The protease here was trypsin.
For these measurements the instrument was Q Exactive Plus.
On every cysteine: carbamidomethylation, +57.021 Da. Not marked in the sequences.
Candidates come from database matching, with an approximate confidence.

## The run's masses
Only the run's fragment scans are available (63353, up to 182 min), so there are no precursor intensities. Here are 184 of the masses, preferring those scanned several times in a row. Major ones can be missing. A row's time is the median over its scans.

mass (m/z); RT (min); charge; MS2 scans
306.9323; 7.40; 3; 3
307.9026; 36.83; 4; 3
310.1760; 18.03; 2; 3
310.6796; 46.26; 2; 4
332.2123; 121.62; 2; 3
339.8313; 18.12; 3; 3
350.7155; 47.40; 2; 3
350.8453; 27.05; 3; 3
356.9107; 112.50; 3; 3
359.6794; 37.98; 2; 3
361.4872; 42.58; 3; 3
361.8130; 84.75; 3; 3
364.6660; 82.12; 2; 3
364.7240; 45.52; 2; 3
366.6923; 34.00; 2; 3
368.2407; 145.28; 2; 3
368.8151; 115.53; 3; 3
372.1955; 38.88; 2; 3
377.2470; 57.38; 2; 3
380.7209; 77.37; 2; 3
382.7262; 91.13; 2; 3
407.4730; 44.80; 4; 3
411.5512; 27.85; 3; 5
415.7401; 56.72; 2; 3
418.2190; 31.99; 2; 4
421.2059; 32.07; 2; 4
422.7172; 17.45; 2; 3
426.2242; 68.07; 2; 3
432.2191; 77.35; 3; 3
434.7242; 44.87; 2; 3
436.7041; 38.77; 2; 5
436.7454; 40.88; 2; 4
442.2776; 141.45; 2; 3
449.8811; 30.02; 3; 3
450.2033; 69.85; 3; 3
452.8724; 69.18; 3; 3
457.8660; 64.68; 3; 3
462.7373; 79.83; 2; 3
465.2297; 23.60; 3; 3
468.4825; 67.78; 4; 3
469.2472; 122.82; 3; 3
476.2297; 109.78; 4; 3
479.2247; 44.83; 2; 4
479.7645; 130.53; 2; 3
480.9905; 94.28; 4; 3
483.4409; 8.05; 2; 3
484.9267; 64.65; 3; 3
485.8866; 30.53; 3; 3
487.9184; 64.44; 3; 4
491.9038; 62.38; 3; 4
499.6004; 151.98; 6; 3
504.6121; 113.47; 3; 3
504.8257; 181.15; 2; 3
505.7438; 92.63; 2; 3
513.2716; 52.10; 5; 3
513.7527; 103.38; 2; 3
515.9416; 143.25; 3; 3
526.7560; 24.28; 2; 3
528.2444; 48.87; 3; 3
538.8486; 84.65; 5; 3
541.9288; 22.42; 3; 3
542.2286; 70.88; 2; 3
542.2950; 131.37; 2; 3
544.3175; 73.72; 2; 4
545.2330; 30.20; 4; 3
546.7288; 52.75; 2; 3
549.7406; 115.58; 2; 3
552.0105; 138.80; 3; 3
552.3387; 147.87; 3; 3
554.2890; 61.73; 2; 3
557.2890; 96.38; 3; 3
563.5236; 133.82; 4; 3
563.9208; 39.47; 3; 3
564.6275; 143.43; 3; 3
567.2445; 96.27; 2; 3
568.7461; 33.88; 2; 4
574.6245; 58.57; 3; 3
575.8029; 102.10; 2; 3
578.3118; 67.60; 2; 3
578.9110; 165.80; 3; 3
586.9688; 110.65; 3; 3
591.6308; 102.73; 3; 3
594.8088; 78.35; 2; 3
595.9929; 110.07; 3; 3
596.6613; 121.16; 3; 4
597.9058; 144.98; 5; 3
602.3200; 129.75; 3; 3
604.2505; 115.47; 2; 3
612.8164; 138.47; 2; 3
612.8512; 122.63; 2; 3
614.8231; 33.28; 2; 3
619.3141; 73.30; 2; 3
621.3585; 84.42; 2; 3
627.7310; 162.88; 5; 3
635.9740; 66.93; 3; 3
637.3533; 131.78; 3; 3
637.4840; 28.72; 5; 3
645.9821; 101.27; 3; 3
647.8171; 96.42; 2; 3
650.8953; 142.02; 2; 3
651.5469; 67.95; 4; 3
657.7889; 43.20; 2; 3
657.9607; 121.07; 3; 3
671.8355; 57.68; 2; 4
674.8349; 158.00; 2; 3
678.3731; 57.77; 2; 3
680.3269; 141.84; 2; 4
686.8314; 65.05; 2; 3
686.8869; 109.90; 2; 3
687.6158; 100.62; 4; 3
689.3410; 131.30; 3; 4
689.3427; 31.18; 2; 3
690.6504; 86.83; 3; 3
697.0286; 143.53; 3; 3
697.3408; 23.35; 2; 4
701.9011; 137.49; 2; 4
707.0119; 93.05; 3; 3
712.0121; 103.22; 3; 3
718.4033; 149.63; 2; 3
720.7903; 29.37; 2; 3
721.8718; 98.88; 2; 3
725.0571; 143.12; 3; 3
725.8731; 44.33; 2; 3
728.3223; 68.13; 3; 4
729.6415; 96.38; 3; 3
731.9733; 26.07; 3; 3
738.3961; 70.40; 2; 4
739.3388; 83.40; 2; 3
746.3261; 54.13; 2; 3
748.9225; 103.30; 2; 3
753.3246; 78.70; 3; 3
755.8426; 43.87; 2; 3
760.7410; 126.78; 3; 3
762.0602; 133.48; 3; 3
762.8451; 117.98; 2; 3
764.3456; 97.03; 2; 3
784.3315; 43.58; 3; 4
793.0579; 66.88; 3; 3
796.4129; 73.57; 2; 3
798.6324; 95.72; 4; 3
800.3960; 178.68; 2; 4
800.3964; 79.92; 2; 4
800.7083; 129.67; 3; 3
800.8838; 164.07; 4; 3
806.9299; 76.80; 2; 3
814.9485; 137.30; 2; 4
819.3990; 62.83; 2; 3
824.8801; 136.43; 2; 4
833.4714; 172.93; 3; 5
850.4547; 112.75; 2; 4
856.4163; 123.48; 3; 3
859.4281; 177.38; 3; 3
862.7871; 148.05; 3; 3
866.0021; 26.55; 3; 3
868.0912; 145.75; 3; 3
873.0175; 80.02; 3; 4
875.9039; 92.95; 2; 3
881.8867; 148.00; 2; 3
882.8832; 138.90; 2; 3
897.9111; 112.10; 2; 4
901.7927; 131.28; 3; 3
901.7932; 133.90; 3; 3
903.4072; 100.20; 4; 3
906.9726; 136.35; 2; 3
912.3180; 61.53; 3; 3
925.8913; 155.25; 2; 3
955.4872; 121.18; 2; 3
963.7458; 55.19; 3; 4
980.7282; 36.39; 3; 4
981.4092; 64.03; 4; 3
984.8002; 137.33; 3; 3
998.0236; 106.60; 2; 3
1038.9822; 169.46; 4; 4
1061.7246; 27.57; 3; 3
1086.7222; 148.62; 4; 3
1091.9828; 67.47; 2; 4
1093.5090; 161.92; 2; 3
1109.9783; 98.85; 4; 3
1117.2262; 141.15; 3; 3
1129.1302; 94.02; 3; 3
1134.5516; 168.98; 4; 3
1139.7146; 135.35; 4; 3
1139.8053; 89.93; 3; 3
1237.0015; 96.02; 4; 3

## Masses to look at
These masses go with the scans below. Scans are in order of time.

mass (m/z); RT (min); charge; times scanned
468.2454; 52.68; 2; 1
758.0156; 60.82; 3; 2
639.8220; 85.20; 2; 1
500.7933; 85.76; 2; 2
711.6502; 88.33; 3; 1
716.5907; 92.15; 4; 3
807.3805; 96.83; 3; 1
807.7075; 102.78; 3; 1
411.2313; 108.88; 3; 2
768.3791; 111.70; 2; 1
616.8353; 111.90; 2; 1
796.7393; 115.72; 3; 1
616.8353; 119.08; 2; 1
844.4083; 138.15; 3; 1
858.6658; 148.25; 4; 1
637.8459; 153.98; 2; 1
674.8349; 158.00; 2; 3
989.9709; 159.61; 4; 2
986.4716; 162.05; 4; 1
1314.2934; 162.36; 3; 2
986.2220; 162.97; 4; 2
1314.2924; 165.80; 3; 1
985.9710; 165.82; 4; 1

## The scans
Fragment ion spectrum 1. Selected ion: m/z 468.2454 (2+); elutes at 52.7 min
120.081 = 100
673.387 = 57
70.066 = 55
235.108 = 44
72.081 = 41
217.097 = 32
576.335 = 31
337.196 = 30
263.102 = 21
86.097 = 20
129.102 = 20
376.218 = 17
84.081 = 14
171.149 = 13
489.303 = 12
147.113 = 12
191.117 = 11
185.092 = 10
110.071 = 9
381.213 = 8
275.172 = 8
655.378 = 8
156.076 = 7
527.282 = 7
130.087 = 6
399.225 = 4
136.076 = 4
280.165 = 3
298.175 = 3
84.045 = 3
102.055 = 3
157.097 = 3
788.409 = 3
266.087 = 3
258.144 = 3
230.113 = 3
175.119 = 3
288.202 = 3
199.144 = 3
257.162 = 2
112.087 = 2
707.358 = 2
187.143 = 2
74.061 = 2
What each peak is:
m/z 147.113: y1
m/z 275.172: y2
m/z 376.218: y3
m/z 489.303: y4
m/z 576.335: y5
m/z 673.387: y6
m/z 337.196: y6++
m/z 788.409: y7
m/z 263.102: b2
m/z 129.102: y1-H2O
m/z 130.087: y1-NH3
m/z 257.162: y2-H2O
m/z 258.144: y2-NH3
m/z 655.378: y6-H2O
m/z 235.108: a2
m/z 157.097: int. PS-CO
m/z 185.092: int. PS
m/z 230.113: int. TQ
m/z 280.165: int. PSL-H2O
m/z 298.175: int. PSL
m/z 399.225: int. PSLT
m/z 527.282: int. PSLTQ
m/z 70.066: imm. P
m/z 74.061: imm. T
m/z 84.045: imm. Q-NH3
m/z 84.081: imm. K-NH3
m/z 86.097: imm. L/I
m/z 120.081: imm. F
Possible peptides:
  FDPSLTQK	high, 99%

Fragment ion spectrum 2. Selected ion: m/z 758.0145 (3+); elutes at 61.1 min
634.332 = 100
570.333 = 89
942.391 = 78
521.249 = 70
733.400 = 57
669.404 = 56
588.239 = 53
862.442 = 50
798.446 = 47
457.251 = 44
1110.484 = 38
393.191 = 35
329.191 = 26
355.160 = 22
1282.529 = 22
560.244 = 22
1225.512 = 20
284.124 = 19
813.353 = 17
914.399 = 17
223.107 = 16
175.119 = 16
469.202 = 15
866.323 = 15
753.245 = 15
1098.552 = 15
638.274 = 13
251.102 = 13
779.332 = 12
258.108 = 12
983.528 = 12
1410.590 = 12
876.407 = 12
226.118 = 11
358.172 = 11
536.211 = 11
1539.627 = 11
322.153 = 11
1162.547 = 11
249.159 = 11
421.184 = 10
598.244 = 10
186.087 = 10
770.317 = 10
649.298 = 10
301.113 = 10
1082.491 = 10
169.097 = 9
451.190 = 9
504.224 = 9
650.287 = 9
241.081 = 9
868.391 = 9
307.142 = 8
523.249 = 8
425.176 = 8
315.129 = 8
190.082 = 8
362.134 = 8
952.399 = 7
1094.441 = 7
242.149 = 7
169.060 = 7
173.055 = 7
What each peak is:
m/z 175.119: y1
m/z 322.153: y2
m/z 393.191: y3
m/z 521.249: y4
m/z 634.332: y5
m/z 733.400: y6
m/z 862.442: y7
m/z 1162.547: y10
m/z 251.102: b2
m/z 588.239: b5
m/z 813.353: b7
m/z 942.391: b8
m/z 1110.484: b10
m/z 1225.512: b11
m/z 1282.529: b12
m/z 1410.590: b13
m/z 1539.627: b14
m/z 770.317: b14++
m/z 329.191: y3-CH4SO
m/z 457.251: y4-CH4SO
m/z 504.224: y4-NH3
m/z 570.333: y5-CH4SO
m/z 669.404: y6-CH4SO
m/z 798.446: y7-CH4SO
m/z 983.528: y9-CH4SO
m/z 1098.552: y10-CH4SO
m/z 362.134: b3-H2O
m/z 223.107: a2
m/z 560.244: a5
m/z 914.399: a8
m/z 1082.491: a10
m/z 169.097: int. PA
m/z 173.055: int. DG
m/z 186.087: int. GQ
m/z 226.118: int. PQ
m/z 242.149: int. LQ
m/z 258.108: int. QE
m/z 284.124: int. PAD
m/z 301.113: int. DGQ
m/z 315.129: int. GQE
m/z 355.160: int. PQE
m/z 425.176: int. SEAH
m/z 469.202: int. PADGQ
m/z 523.249: int. PQEPA
m/z 598.244: int. PADGQE
m/z 638.274: int. PQEPAD
Possible peptides:
  YSEAHPQEPADGQEVLQAM(ox)R	high, 99%

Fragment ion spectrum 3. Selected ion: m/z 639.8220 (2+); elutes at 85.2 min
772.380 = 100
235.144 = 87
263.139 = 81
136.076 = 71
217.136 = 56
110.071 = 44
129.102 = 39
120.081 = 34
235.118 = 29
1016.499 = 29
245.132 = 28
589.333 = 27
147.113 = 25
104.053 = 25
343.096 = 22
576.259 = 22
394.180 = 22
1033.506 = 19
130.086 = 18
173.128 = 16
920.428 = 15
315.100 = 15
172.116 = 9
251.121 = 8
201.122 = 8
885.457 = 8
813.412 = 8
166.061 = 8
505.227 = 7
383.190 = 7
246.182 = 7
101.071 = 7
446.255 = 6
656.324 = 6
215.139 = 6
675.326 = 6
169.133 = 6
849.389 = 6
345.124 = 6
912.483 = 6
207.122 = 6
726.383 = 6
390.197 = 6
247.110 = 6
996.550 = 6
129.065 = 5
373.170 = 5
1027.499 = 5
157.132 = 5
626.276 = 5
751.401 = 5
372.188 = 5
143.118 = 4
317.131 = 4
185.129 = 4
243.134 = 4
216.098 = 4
What each peak is:
m/z 147.113: y1
m/z 390.197: y3
m/z 505.227: y4
m/z 576.259: y5
m/z 675.326: y6
m/z 772.380: y7
m/z 885.457: y8
m/z 1016.499: y9
m/z 263.139: b2
m/z 394.180: b3
m/z 129.102: y1-H2O
m/z 130.086: y1-NH3
m/z 372.188: y3-H2O
m/z 373.170: y3-NH3
m/z 245.132: b2-H2O
m/z 235.144: a2
m/z 383.190: int. PVAD
m/z 626.276: int. PVADQD
m/z 101.071: imm. Q
m/z 104.053: imm. M
m/z 136.076: imm. Y
Possible peptides:
  YVMLPVADQDK	high, 99%

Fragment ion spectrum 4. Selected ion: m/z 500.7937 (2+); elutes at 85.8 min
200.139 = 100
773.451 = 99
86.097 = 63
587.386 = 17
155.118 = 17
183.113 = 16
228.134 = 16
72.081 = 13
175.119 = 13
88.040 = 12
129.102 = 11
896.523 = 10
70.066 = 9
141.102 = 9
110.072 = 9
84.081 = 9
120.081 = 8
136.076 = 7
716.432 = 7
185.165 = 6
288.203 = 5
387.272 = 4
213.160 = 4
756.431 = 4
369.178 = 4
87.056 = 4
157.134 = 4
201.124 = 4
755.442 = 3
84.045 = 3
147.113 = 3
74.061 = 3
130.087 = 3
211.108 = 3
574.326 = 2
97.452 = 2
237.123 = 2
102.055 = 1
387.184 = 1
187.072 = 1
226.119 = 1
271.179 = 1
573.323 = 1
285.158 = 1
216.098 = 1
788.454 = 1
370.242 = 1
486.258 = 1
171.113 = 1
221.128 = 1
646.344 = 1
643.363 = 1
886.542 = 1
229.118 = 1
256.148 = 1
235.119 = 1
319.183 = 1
What each peak is:
m/z 175.119: y1
m/z 288.203: y2
m/z 387.272: y3
m/z 587.386: y5
m/z 716.432: y6
m/z 773.451: y7
m/z 886.542: y8
m/z 228.134: b2
m/z 285.158: b3
m/z 271.179: y2-NH3
m/z 370.242: y3-NH3
m/z 755.442: y7-H2O
m/z 756.431: y7-NH3
m/z 211.108: b2-NH3
m/z 87.056: a1
m/z 200.139: a2
m/z 171.113: int. IG
m/z 183.113: int. SL-H2O
m/z 185.165: int. LV-CO
m/z 187.072: int. GE
m/z 201.124: int. SL
m/z 213.160: int. LV
m/z 72.081: imm. V
m/z 84.045: imm. E-H2O
m/z 86.097: imm. L/I
m/z 102.055: imm. E
Possible peptides:
  NIGESLVLR	high, 99%

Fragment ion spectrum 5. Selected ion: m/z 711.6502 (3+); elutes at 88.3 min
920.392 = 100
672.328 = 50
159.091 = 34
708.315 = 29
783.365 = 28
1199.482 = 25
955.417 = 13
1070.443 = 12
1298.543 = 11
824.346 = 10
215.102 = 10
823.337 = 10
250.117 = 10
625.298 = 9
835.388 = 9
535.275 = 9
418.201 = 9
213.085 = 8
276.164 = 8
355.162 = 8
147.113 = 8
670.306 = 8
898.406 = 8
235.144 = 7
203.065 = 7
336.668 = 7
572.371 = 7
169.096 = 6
What each peak is:
m/z 147.113: y1
m/z 625.298: y4
m/z 783.365: y6
m/z 898.406: y7
m/z 955.417: y8
m/z 1070.443: y9
m/z 1199.482: y10
m/z 1298.543: y11
m/z 535.275: b4
m/z 672.328: b5
m/z 336.668: b5++
m/z 835.388: b6
m/z 418.201: b6++
m/z 920.392: b15-H2O++
m/z 203.065: int. DS
m/z 159.091: imm. W
Possible peptides:
  KCVFHYVEN(deam)GDSAYWEK	high, 98%

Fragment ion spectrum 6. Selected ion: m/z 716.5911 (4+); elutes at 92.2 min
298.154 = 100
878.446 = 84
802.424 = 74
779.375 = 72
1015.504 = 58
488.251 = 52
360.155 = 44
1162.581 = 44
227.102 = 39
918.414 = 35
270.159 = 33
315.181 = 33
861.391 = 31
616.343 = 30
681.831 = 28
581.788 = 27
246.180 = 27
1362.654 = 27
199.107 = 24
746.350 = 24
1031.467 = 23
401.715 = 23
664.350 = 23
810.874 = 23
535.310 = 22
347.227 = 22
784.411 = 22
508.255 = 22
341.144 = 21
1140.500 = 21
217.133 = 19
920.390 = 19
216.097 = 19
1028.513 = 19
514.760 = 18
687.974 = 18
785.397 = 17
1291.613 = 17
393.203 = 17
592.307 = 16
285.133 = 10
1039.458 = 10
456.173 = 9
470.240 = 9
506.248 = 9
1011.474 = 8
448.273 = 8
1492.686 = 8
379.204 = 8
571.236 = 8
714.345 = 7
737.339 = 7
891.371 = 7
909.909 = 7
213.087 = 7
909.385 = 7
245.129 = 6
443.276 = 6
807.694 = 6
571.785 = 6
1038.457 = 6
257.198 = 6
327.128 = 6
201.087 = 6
What each peak is:
m/z 246.180: y2
m/z 347.227: y3
m/z 448.273: y4
m/z 535.310: y5
m/z 664.350: y6
m/z 779.375: y7
m/z 878.446: y8
m/z 1015.504: y9
m/z 508.255: y9++
m/z 1162.581: y10
m/z 581.788: y10++
m/z 1291.613: y11
m/z 1362.654: y12
m/z 681.831: y12++
m/z 746.350: y13++
m/z 810.874: y14++
m/z 861.391: y15++
m/z 918.414: y16++
m/z 1031.467: y18++
m/z 687.974: y18+++
m/z 807.694: y21+++
m/z 315.181: b2
m/z 443.276: b3
m/z 802.424: b6
m/z 401.715: b6++
m/z 1028.513: b8
m/z 514.760: b8++
m/z 571.785: b9++
m/z 737.339: y13-H2O++
m/z 909.909: y16-NH3++
m/z 298.154: b2-NH3
m/z 784.411: b6-H2O
m/z 785.397: b6-NH3
m/z 393.203: b6-NH3++
m/z 506.248: b8-NH3++
m/z 199.107: int. PE-CO
m/z 201.087: int. EA
m/z 213.087: int. DP
m/z 216.097: int. NT
m/z 217.133: int. PF-CO
m/z 227.102: int. PE
m/z 245.129: int. PF
m/z 257.198: int. KK
m/z 285.133: int. FH
m/z 341.144: int. PEN
m/z 360.155: int. PFD
m/z 456.173: int. DPEN
m/z 488.251: int. KPFD
m/z 571.236: int. PENTE
Possible peptides:
  WKKPFDPENTEEAEFHVDESTTVK	high, 99%

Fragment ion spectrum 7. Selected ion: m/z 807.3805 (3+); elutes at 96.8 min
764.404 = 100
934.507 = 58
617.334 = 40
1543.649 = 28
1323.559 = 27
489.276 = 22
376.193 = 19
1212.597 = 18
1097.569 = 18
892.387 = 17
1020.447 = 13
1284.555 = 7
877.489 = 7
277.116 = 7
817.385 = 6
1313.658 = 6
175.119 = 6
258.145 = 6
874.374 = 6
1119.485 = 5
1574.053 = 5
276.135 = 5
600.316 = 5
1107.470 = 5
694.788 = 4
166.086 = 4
What each peak is:
m/z 175.119: y1
m/z 376.193: y3
m/z 489.276: y4
m/z 617.334: y5
m/z 764.404: y6
m/z 877.489: y7
m/z 934.507: y8
m/z 1097.569: y9
m/z 1212.597: y10
m/z 1313.658: y11
m/z 892.387: b8
m/z 1020.447: b9
m/z 1107.470: b10
m/z 1323.559: b12
m/z 1543.649: b14
m/z 874.374: b8-H2O
m/z 276.135: int. FQ
Possible peptides:
  ATNYNRGDQSTDYGIFQINSR	high, 99%

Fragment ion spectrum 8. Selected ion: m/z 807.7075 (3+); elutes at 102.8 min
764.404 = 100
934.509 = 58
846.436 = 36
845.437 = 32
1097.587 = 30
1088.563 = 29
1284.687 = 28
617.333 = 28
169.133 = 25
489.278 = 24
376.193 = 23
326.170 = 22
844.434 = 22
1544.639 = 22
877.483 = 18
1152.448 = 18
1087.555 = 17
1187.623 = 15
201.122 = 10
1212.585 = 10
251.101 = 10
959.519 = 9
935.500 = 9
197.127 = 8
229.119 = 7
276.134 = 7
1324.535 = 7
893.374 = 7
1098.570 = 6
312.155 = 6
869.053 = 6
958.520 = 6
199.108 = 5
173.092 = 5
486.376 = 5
Against scan 7, the neutral mass is about 0.98 Da heavier. The peaks in common include scan 7's y3, y4, y5, y6, y7, y8, y9 and y10. Shifted by that mass: that scan's b8 to 893.374, b12 to 1324.535, b14 to 1544.639.
What each peak is:
m/z 376.193: y3
m/z 489.278: y4
m/z 617.333: y5
m/z 764.404: y6
m/z 877.483: y7
m/z 934.509: y8
m/z 1097.587: y9
m/z 1212.585: y10
m/z 173.092: b2
m/z 893.374: b8
m/z 1324.535: b12
m/z 1544.639: b14
m/z 276.134: int. FQ
Possible peptides:
  ATN(deam)YNRGDQSTDYGIFQINSR	low, 50%
  ATNYN(deam)RGDQSTDYGIFQINSR	low, 45%
The peaks do not settle the modification site.

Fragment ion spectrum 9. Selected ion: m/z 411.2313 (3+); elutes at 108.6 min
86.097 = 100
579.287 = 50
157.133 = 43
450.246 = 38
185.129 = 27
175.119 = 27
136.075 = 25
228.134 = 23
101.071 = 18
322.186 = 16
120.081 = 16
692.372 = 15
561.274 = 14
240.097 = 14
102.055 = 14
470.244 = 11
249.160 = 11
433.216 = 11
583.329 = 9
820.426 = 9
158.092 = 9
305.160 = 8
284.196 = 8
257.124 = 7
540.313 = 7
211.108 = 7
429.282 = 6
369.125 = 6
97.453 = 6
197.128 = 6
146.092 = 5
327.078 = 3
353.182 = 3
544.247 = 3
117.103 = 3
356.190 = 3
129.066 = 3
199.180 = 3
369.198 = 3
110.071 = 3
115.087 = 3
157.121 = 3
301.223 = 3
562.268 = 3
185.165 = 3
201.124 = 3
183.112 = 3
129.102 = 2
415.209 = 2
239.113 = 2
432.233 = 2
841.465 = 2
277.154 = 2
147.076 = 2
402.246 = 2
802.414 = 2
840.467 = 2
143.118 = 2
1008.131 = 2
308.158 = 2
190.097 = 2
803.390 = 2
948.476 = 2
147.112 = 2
What each peak is:
m/z 175.119: y1
m/z 322.186: y2
m/z 450.246: y3
m/z 579.287: y4
m/z 692.372: y5
m/z 820.426: y6
m/z 948.476: y7
m/z 185.129: b2
m/z 284.196: b3
m/z 540.313: b5
m/z 158.092: y1-NH3
m/z 305.160: y2-NH3
m/z 432.233: y3-H2O
m/z 433.216: y3-NH3
m/z 561.274: y4-H2O
m/z 562.268: y4-NH3
m/z 802.414: y6-H2O
m/z 157.133: a2
m/z 228.134: int. VQ
m/z 257.124: int. QQ
m/z 356.190: int. VQQ
m/z 86.097: imm. L/I
m/z 101.071: imm. Q
m/z 102.055: imm. E
m/z 120.081: imm. F
Possible peptides:
  ALVQQLEQFR	high, 99%

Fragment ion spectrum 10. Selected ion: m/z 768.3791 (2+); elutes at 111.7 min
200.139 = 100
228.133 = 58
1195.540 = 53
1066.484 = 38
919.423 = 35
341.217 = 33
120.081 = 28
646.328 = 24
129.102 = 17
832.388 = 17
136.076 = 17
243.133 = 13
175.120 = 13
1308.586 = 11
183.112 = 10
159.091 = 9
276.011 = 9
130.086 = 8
What each peak is:
m/z 646.328: y5
m/z 832.388: y7
m/z 919.423: y8
m/z 1066.484: y9
m/z 1195.540: y10
m/z 228.133: b2
m/z 341.217: b3
m/z 129.102: y1-H2O
m/z 130.086: y1-NH3
m/z 200.139: a2
m/z 243.133: int. IE
m/z 120.081: imm. F
m/z 159.091: imm. W
Possible peptides:
  NLIEFSGEANQWK	high, 99%

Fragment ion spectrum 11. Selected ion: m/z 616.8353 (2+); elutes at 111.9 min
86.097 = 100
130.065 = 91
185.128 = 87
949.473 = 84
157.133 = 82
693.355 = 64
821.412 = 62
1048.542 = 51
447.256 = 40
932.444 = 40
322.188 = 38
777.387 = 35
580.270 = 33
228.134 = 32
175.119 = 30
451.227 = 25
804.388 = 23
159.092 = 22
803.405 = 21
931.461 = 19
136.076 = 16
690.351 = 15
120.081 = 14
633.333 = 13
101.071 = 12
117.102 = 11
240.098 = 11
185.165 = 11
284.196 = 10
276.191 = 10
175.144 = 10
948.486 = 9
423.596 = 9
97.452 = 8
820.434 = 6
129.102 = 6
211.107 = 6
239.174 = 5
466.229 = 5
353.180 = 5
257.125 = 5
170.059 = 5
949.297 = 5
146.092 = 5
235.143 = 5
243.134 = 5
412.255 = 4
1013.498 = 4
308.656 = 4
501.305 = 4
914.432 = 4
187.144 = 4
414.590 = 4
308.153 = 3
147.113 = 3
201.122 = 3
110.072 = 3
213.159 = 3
Compared with scan 9, the neutral mass is about 0.98 Da heavier. Shared peaks include that scan's b2, b3, y1 and y2. Shifted by that mass: that scan's y3 to 451.227, y4 to 580.270, y5 to 693.355, y6 to 821.412, y7 to 949.473.
What each peak is:
m/z 175.119: y1
m/z 322.188: y2
m/z 451.227: y3
m/z 580.270: y4
m/z 693.355: y5
m/z 821.412: y6
m/z 949.473: y7
m/z 1048.542: y8
m/z 185.128: b2
m/z 284.196: b3
m/z 412.255: b4
m/z 803.405: y6-H2O
m/z 804.388: y6-NH3
m/z 931.461: y7-H2O
m/z 932.444: y7-NH3
m/z 466.229: y7-H2O++
m/z 157.133: a2
m/z 185.165: int. LV-CO
m/z 213.159: int. LV
m/z 228.134: int. VQ
m/z 243.134: int. LE
m/z 257.125: int. QQ
m/z 86.097: imm. L/I
m/z 101.071: imm. Q
m/z 120.081: imm. F
Possible peptides:
  ALVQQLEQ(deam)FR	high, 99%

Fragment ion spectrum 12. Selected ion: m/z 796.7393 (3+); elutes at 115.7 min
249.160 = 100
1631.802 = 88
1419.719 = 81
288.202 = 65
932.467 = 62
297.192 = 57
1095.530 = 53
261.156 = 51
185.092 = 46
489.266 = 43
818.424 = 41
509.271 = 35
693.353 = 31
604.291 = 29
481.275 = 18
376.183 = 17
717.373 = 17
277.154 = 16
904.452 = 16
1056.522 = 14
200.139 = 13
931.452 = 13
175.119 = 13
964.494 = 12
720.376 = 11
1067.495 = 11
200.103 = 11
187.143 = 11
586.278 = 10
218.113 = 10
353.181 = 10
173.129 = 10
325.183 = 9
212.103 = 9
What each peak is:
m/z 261.156: y3
m/z 376.183: y4
m/z 489.266: y5
m/z 604.291: y6
m/z 717.373: y7
m/z 818.424: y8
m/z 932.467: y9
m/z 1095.530: y10
m/z 1419.719: y13
m/z 1631.802: y15
m/z 964.494: y18++
m/z 277.154: b2
m/z 586.278: y6-H2O
m/z 249.160: a2
m/z 185.092: int. PS
m/z 200.139: int. AK
m/z 212.103: int. PN
m/z 297.192: int. PAK
m/z 353.181: int. PSPA
m/z 481.275: int. PSPAK
m/z 509.271: int. PAKPD
Possible peptides:
  YLPSPAKPDPNLYNTLDLN(deam)GGK	high, 99%

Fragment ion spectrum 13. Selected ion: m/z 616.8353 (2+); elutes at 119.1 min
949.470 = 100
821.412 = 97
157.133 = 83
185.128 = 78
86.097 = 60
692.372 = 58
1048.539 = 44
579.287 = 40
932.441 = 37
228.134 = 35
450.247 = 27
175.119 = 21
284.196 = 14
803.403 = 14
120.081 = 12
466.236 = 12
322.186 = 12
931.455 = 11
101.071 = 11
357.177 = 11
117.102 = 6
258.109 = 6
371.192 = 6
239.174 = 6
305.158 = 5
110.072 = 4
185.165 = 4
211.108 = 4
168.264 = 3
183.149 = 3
Same precursor as scan 11, but 7 min later. A modification may sit on another residue here, which would move the fragments between the two sites. Recurring here: that scan's b2, b3, y1, y2, y6, y7 and y8.
What each peak is:
m/z 175.119: y1
m/z 322.186: y2
m/z 450.247: y3
m/z 579.287: y4
m/z 692.372: y5
m/z 821.412: y6
m/z 949.470: y7
m/z 1048.539: y8
m/z 185.128: b2
m/z 284.196: b3
m/z 305.158: y2-NH3
m/z 803.403: y6-H2O
m/z 931.455: y7-H2O
m/z 932.441: y7-NH3
m/z 466.236: y7-H2O++
m/z 157.133: a2
m/z 228.134: int. VQ
m/z 258.109: int. QQ(deam)
m/z 357.177: int. VQQ(deam)
m/z 371.192: int. QQ(deam)L
m/z 86.097: imm. L/I
m/z 101.071: imm. Q
m/z 120.081: imm. F
Possible peptides:
  ALVQQ(deam)LEQFR	high, 98%

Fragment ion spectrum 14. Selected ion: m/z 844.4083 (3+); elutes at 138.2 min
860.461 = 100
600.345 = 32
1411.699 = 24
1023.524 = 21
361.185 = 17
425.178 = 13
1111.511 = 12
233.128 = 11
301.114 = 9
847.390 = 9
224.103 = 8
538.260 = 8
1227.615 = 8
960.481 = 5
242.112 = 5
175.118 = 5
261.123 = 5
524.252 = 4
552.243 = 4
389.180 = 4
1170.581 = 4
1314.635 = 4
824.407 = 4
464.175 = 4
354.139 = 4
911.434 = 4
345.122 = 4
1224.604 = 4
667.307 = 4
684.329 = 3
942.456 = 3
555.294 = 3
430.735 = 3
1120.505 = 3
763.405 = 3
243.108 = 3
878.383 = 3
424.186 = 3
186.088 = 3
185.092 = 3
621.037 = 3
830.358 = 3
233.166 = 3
What each peak is:
m/z 175.118: y1
m/z 600.345: y5
m/z 763.405: y6
m/z 860.461: y7
m/z 430.735: y7++
m/z 1023.524: y8
m/z 1170.581: y9
m/z 1227.615: y10
m/z 1314.635: y11
m/z 1411.699: y12
m/z 186.088: b2
m/z 243.108: b3
m/z 684.329: b7
m/z 847.390: b8
m/z 960.481: b9
m/z 1120.505: b10
m/z 354.139: b4-NH3
m/z 425.178: b5-NH3
m/z 538.260: b6-NH3
m/z 667.307: b7-NH3
m/z 185.092: int. PS
m/z 224.103: int. PSG-H2O
m/z 233.128: int. YP-CO
m/z 242.112: int. PSG
m/z 261.123: int. YP
m/z 345.122: int. CPS
m/z 389.180: int. PSGF
m/z 424.186: int. YPY
m/z 552.243: int. PSGFY
Possible peptides:
  QGGQALEYLCPSGFYPYPVQTR	high, 99%

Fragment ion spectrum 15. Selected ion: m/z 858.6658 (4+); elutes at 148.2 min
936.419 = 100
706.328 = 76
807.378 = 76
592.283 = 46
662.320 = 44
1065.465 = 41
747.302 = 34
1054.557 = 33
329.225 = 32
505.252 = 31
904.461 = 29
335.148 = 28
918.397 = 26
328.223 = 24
What each peak is:
m/z 335.148: y2
m/z 505.252: y4
m/z 592.283: y5
m/z 706.328: y6
m/z 807.378: y7
m/z 936.419: y8
m/z 1065.465: y9
m/z 904.461: b16++
m/z 918.397: y8-H2O
Possible peptides:
  ELANDVKDWRPALN(deam)LAVLDCAEETNSAVCR with an M+1 precursor	low, 45%
  ELAN(deam)DVKDWRPALNLAVLDCAEETNSAVCR with an M+1 precursor	low, 45%

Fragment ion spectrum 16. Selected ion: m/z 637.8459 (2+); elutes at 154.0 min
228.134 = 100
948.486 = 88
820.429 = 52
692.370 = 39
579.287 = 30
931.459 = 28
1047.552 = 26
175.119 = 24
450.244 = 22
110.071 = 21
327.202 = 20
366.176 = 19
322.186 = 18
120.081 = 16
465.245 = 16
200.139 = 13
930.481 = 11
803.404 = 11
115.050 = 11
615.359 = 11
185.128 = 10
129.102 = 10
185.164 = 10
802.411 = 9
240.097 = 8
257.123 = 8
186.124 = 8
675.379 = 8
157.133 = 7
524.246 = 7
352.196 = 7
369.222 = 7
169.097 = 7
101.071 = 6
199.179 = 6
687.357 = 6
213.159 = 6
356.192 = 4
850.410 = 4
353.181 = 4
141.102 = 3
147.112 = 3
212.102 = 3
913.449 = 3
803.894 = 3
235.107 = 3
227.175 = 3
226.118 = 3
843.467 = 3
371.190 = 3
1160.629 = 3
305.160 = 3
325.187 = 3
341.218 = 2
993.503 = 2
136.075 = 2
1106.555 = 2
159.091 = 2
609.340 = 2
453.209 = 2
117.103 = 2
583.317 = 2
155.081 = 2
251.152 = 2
Relative to scan 9, this peptide measures about 43.01 Da heavier. Recurring here: scan 9's y1, y2, y3, y4, y5, y6 and y7. Moved by the same mass: scan 9's b2 to 228.134, b3 to 327.202, b5 to 583.317.
What each peak is:
m/z 175.119: y1
m/z 322.186: y2
m/z 450.244: y3
m/z 579.287: y4
m/z 692.370: y5
m/z 820.429: y6
m/z 948.486: y7
m/z 1047.552: y8
m/z 1160.629: y9
m/z 115.050: b1
m/z 228.134: b2
m/z 327.202: b3
m/z 583.317: b5
m/z 305.160: y2-NH3
m/z 802.411: y6-H2O
m/z 803.404: y6-NH3
m/z 930.481: y7-H2O
m/z 931.459: y7-NH3
m/z 200.139: a2
m/z 185.164: int. LV-CO
m/z 213.159: int. LV
m/z 257.123: int. QQ
m/z 341.218: int. LVQ
m/z 353.181: int. QLE-H2O
m/z 356.192: int. VQQ
m/z 371.190: int. QLE
m/z 101.071: imm. Q
m/z 120.081: imm. F
Possible peptides:
  (carb)-ALVQQLEQFR	fairly high, 90%

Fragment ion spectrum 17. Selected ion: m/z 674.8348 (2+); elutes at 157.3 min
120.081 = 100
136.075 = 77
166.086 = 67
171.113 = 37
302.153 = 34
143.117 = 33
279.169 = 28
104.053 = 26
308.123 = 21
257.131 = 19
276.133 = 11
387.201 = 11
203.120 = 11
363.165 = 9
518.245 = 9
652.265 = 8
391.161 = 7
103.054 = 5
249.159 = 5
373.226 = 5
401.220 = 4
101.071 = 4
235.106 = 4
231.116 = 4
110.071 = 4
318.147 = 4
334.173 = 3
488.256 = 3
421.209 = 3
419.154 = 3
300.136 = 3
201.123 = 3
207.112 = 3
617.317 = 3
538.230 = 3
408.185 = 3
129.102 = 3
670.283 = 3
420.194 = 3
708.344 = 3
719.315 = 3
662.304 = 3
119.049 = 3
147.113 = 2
What each peak is:
m/z 166.086: y1
m/z 279.169: y2
m/z 171.113: b2
m/z 302.153: b3
m/z 401.220: b4
m/z 488.256: b5
m/z 617.317: b6-H2O
m/z 143.117: a2
m/z 373.226: a4
m/z 203.120: int. VM-CO
m/z 207.112: int. SF-CO
m/z 231.116: int. VM
m/z 235.106: int. SF
m/z 276.133: int. FQ
m/z 300.136: int. MVS-H2O
m/z 308.123: int. SGY
m/z 318.147: int. MVS
m/z 334.173: int. VSF
m/z 363.165: int. SFQ
m/z 421.209: int. SGYL
m/z 101.071: imm. Q
m/z 104.053: imm. M
m/z 120.081: imm. F
m/z 136.075: imm. Y
Possible peptides:
  AVMVSFQSGYLF	high, 99%

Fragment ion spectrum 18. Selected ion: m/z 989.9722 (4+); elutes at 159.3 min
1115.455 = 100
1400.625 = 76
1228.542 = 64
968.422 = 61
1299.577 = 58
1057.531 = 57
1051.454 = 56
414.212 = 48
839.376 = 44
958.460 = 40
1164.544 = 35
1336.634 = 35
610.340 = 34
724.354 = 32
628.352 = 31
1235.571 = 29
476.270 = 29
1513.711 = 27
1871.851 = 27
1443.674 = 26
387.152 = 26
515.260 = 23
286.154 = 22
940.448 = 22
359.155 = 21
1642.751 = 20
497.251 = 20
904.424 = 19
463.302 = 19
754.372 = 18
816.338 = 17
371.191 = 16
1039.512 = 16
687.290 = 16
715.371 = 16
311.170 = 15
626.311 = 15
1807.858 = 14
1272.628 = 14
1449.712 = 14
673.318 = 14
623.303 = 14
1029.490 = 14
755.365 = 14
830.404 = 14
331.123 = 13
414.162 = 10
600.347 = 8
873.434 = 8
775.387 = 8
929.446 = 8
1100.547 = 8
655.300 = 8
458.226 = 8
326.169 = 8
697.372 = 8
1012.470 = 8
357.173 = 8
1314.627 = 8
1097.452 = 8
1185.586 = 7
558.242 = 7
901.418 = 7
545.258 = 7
What each peak is:
m/z 476.270: y4
m/z 623.303: y5
m/z 724.354: y6
m/z 839.376: y7
m/z 968.422: y8
m/z 1115.455: y9
m/z 1228.542: y10
m/z 1299.577: y11
m/z 1400.625: y12
m/z 1513.711: y13
m/z 1642.751: y14
m/z 1871.851: y16
m/z 286.154: b2
m/z 414.212: b3
m/z 515.260: b4
m/z 715.371: b6
m/z 830.404: b7
m/z 958.460: b8
m/z 1057.531: b9
m/z 1185.586: b10
m/z 1314.627: b11
m/z 1443.674: b12
m/z 904.424: y8-CH4SO
m/z 1051.454: y9-CH4SO
m/z 1097.452: y9-H2O
m/z 1164.544: y10-CH4SO
m/z 1235.571: y11-CH4SO
m/z 1336.634: y12-CH4SO
m/z 1449.712: y13-CH4SO
m/z 1807.858: y16-CH4SO
m/z 497.251: b4-H2O
m/z 697.372: b6-H2O
m/z 940.448: b8-H2O
m/z 1039.512: b9-H2O
m/z 331.123: int. SDQ
m/z 357.173: int. VQE
m/z 359.155: int. TQE
m/z 371.191: int. ELQ
m/z 387.152: int. QEE
m/z 458.226: int. ELQS
Possible peptides:
  WVQTLSDQVQEELQSSQVTQELTALM(ox)EDTM(ox)TEVK	high, 99%

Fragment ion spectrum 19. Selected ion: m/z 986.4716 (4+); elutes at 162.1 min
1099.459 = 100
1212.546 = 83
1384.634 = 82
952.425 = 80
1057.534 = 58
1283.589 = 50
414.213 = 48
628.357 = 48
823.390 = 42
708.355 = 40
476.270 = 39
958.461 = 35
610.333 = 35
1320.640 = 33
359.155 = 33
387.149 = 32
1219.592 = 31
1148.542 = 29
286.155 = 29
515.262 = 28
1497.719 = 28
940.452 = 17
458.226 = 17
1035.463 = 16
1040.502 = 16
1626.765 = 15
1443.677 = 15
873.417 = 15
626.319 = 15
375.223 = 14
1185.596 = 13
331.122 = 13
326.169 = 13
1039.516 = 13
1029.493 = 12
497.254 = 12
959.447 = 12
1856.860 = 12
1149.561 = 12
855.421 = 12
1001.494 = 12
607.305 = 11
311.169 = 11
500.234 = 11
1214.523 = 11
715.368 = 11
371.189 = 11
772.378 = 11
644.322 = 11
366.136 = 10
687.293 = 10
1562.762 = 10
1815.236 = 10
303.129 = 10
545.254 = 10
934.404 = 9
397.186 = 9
What each peak is:
m/z 375.223: y3
m/z 476.270: y4
m/z 607.305: y5
m/z 708.355: y6
m/z 823.390: y7
m/z 952.425: y8
m/z 1099.459: y9
m/z 1212.546: y10
m/z 1283.589: y11
m/z 1384.634: y12
m/z 1497.719: y13
m/z 1626.765: y14
m/z 286.155: b2
m/z 414.213: b3
m/z 515.262: b4
m/z 715.368: b6
m/z 958.461: b8
m/z 1057.534: b9
m/z 1185.596: b10
m/z 1443.677: b12
m/z 934.404: y8-H2O
m/z 1035.463: y9-CH4SO
m/z 1148.542: y10-CH4SO
m/z 1219.592: y11-CH4SO
m/z 1320.640: y12-CH4SO
m/z 1562.762: y14-CH4SO
m/z 397.186: b3-NH3
m/z 497.254: b4-H2O
m/z 610.333: b5-H2O
m/z 940.452: b8-H2O
m/z 1039.516: b9-H2O
m/z 1040.502: b9-NH3
m/z 303.129: int. QSS
m/z 331.122: int. SDQ
m/z 359.155: int. TQE
m/z 371.189: int. ELQ
m/z 387.149: int. QEE
m/z 458.226: int. ELQS
m/z 500.234: int. QEEL
Possible peptides:
  WVQTLSDQVQEELQSSQVTQELTALM(ox)EDTMTEVK with an M+2 precursor	medium, 70%
  WVQTLSDQVQEELQSSQVTQ(deam)ELTALM(ox)EDTMTEVK with an M+1 precursor	very low, 10%
  WVQTLSDQVQEELQSSQ(deam)VTQELTALM(ox)EDTMTEVK with an M+1 precursor	very low, 5%
  WVQTLSDQVQEELQ(deam)SSQVTQELTALM(ox)EDTMTEVK with an M+1 precursor	very low, 5%
The extra dalton could be deamidation or an isotope peak.

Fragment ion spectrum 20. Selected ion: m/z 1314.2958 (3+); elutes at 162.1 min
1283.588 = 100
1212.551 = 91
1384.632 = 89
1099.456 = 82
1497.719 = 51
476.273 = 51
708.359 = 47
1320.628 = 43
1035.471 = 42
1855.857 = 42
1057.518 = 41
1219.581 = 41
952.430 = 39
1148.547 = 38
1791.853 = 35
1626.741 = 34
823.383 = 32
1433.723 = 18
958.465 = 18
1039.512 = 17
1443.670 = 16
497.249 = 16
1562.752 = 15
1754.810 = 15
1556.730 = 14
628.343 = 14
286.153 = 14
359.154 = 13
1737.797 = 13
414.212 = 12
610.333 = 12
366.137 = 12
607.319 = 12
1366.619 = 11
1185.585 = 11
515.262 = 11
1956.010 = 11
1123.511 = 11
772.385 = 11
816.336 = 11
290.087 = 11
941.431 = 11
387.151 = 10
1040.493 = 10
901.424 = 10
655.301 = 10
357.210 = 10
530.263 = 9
Compared with scan 18, this peptide measures about 15.99 Da lighter. Shared peaks include scan 18's b2, b3, b4, b8, b9, b10, b12 and y4. Moved by the same mass: scan 18's y5 to 607.319, y6 to 708.359, y7 to 823.383, y8 to 952.430, y9 to 1099.456.
What each peak is:
m/z 476.273: y4
m/z 607.319: y5
m/z 708.359: y6
m/z 823.383: y7
m/z 952.430: y8
m/z 1099.456: y9
m/z 1212.551: y10
m/z 1283.588: y11
m/z 1384.632: y12
m/z 1497.719: y13
m/z 1626.741: y14
m/z 1754.810: y15
m/z 1855.857: y16
m/z 286.153: b2
m/z 414.212: b3
m/z 515.262: b4
m/z 628.343: b5
m/z 958.465: b8
m/z 1057.518: b9
m/z 1185.585: b10
m/z 1443.670: b12
m/z 1556.730: b13
m/z 357.210: y3-H2O
m/z 1148.547: y10-CH4SO
m/z 1219.581: y11-CH4SO
m/z 1320.628: y12-CH4SO
m/z 1366.619: y12-H2O
m/z 1433.723: y13-CH4SO
m/z 1562.752: y14-CH4SO
m/z 1737.797: y15-NH3
m/z 1791.853: y16-CH4SO
m/z 497.249: b4-H2O
m/z 610.333: b5-H2O
m/z 941.431: b8-NH3
m/z 1039.512: b9-H2O
m/z 1040.493: b9-NH3
m/z 359.154: int. TQE
m/z 387.151: int. QEE
Possible peptides:
  WVQTLSDQVQEELQSSQVTQELTALM(ox)EDTMTEVK	high, 99%

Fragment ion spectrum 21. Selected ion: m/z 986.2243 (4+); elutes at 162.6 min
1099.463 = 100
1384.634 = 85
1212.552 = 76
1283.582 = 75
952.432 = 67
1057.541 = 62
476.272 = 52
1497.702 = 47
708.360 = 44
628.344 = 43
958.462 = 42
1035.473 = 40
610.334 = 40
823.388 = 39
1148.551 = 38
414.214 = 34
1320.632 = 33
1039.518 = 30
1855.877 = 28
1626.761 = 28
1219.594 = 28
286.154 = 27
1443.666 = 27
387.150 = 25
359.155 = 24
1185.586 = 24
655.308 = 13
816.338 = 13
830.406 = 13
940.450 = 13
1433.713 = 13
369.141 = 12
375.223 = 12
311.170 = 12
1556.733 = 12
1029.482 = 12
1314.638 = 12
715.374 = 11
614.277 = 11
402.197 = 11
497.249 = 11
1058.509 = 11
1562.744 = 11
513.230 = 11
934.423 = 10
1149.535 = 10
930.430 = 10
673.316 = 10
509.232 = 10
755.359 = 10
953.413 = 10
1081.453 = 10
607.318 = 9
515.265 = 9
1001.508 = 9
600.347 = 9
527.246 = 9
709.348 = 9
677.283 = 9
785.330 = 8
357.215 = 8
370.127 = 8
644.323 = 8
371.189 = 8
What each peak is:
m/z 375.223: y3
m/z 476.272: y4
m/z 607.318: y5
m/z 708.360: y6
m/z 823.388: y7
m/z 952.432: y8
m/z 1099.463: y9
m/z 1212.552: y10
m/z 1283.582: y11
m/z 1384.634: y12
m/z 1497.702: y13
m/z 1626.761: y14
m/z 1855.877: y16
m/z 286.154: b2
m/z 414.214: b3
m/z 515.265: b4
m/z 628.344: b5
m/z 715.374: b6
m/z 830.406: b7
m/z 958.462: b8
m/z 1057.541: b9
m/z 1185.586: b10
m/z 1314.638: b11
m/z 1443.666: b12
m/z 1556.733: b13
m/z 357.215: y3-H2O
m/z 934.423: y8-H2O
m/z 1035.473: y9-CH4SO
m/z 1081.453: y9-H2O
m/z 1148.551: y10-CH4SO
m/z 1219.594: y11-CH4SO
m/z 1320.632: y12-CH4SO
m/z 1433.713: y13-CH4SO
m/z 497.249: b4-H2O
m/z 610.334: b5-H2O
m/z 940.450: b8-H2O
m/z 1039.518: b9-H2O
m/z 600.347: a5
m/z 359.155: int. TQE
m/z 369.141: int. QEE-H2O
m/z 371.189: int. ELQ
m/z 387.150: int. QEE
m/z 402.197: int. SSQV
Possible peptides:
  WVQTLSDQVQEELQSSQVTQELTALM(ox)EDTMTEVK with an M+1 precursor	high, 98%

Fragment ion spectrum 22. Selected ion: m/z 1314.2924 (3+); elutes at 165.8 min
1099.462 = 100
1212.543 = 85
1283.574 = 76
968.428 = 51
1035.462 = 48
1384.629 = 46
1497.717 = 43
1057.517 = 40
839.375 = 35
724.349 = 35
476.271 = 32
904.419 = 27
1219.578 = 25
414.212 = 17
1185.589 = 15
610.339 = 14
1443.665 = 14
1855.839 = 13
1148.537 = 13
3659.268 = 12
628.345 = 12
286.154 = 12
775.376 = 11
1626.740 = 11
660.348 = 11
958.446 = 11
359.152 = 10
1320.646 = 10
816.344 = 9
Same precursor as scan 20, but 4 min later. A modification may sit on another residue here, which would move the fragments between the two sites. Recurring here: that scan's y4, y9, y10, y11, y12, y13, y14 and y16.
What each peak is:
m/z 476.271: y4
m/z 724.349: y6
m/z 839.375: y7
m/z 968.428: y8
m/z 1099.462: y9
m/z 1212.543: y10
m/z 1283.574: y11
m/z 1384.629: y12
m/z 1497.717: y13
m/z 1626.740: y14
m/z 1855.839: y16
m/z 286.154: b2
m/z 414.212: b3
m/z 628.345: b5
m/z 958.446: b8
m/z 1057.517: b9
m/z 1185.589: b10
m/z 1443.665: b12
m/z 775.376: y7-CH4SO
m/z 904.419: y8-CH4SO
m/z 1035.462: y9-CH4SO
m/z 1148.537: y10-CH4SO
m/z 1219.578: y11-CH4SO
m/z 610.339: b5-H2O
m/z 359.152: int. TQE
Possible peptides:
  WVQTLSDQVQEELQSSQVTQELTALMEDTM(ox)TEVK	high, 99%

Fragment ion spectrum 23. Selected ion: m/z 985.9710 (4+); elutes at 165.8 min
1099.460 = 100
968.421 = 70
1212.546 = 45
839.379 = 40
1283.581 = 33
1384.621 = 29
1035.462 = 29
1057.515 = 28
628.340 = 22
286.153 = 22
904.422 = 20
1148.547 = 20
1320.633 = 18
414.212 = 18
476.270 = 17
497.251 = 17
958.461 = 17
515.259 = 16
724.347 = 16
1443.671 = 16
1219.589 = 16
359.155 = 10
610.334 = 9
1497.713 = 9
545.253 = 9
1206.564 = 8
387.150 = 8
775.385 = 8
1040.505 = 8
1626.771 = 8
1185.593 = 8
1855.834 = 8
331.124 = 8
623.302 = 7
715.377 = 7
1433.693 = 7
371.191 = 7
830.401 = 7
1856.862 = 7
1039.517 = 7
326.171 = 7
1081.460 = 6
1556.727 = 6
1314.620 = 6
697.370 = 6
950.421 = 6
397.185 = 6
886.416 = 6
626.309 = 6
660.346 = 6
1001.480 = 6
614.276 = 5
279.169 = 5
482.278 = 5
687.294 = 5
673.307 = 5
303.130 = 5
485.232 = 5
The same neutral mass as scan 22, at another charge and at about the same time. The peaks in common include that scan's y8, y9, y10, y11, y12, y13, y14 and y16.
What each peak is:
m/z 476.270: y4
m/z 623.302: y5
m/z 724.347: y6
m/z 839.379: y7
m/z 968.421: y8
m/z 1099.460: y9
m/z 1212.546: y10
m/z 1283.581: y11
m/z 1384.621: y12
m/z 1497.713: y13
m/z 1626.771: y14
m/z 1855.834: y16
m/z 286.153: b2
m/z 414.212: b3
m/z 515.259: b4
m/z 628.340: b5
m/z 715.377: b6
m/z 830.401: b7
m/z 958.461: b8
m/z 1057.515: b9
m/z 1185.593: b10
m/z 1314.620: b11
m/z 1443.671: b12
m/z 775.385: y7-CH4SO
m/z 904.422: y8-CH4SO
m/z 950.421: y8-H2O
m/z 1035.462: y9-CH4SO
m/z 1081.460: y9-H2O
m/z 1148.547: y10-CH4SO
m/z 1219.589: y11-CH4SO
m/z 1320.633: y12-CH4SO
m/z 397.185: b3-NH3
m/z 497.251: b4-H2O
m/z 610.334: b5-H2O
m/z 697.370: b6-H2O
m/z 1039.517: b9-H2O
m/z 1040.505: b9-NH3
m/z 303.130: int. QSS
m/z 331.124: int. SDQ
m/z 359.155: int. TQE
m/z 371.191: int. ELQ
m/z 387.150: int. QEE
m/z 485.232: int. QVQE
Possible peptides:
  WVQTLSDQVQEELQSSQVTQELTALMEDTM(ox)TEVK	high, 99%

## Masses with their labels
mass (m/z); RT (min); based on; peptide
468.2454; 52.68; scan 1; FDPSLTQK
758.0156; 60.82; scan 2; YSEAHPQEPADGQEVLQAM(ox)R
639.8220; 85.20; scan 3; YVMLPVADQDK
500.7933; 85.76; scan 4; NIGESLVLR
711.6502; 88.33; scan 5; KCVFHYVEN(deam)GDSAYWEK
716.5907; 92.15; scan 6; WKKPFDPENTEEAEFHVDESTTVK
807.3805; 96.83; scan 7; ATNYNRGDQSTDYGIFQINSR
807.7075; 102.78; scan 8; ATN(deam)YNRGDQSTDYGIFQINSR (site uncertain)
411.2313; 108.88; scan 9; ALVQQLEQFR
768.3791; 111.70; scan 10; NLIEFSGEANQWK
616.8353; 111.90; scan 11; ALVQQLEQ(deam)FR
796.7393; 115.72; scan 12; YLPSPAKPDPNLYNTLDLN(deam)GGK
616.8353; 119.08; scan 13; ALVQQ(deam)LEQFR
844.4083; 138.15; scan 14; QGGQALEYLCPSGFYPYPVQTR
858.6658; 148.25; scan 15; ELANDVKDWRPALN(deam)LAVLDCAEETNSAVCR with an M+1 precursor (uncertain)
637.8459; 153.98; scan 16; (carb)-ALVQQLEQFR
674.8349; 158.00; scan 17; AVMVSFQSGYLF
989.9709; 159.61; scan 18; WVQTLSDQVQEELQSSQVTQELTALM(ox)EDTM(ox)TEVK
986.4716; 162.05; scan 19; WVQTLSDQVQEELQSSQVTQELTALM(ox)EDTMTEVK with an M+2 precursor (uncertain)
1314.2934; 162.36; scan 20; WVQTLSDQVQEELQSSQVTQELTALM(ox)EDTMTEVK
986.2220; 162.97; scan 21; WVQTLSDQVQEELQSSQVTQELTALM(ox)EDTMTEVK with an M+1 precursor
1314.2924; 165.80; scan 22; WVQTLSDQVQEELQSSQVTQELTALMEDTM(ox)TEVK
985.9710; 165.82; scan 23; WVQTLSDQVQEELQSSQVTQELTALMEDTM(ox)TEVK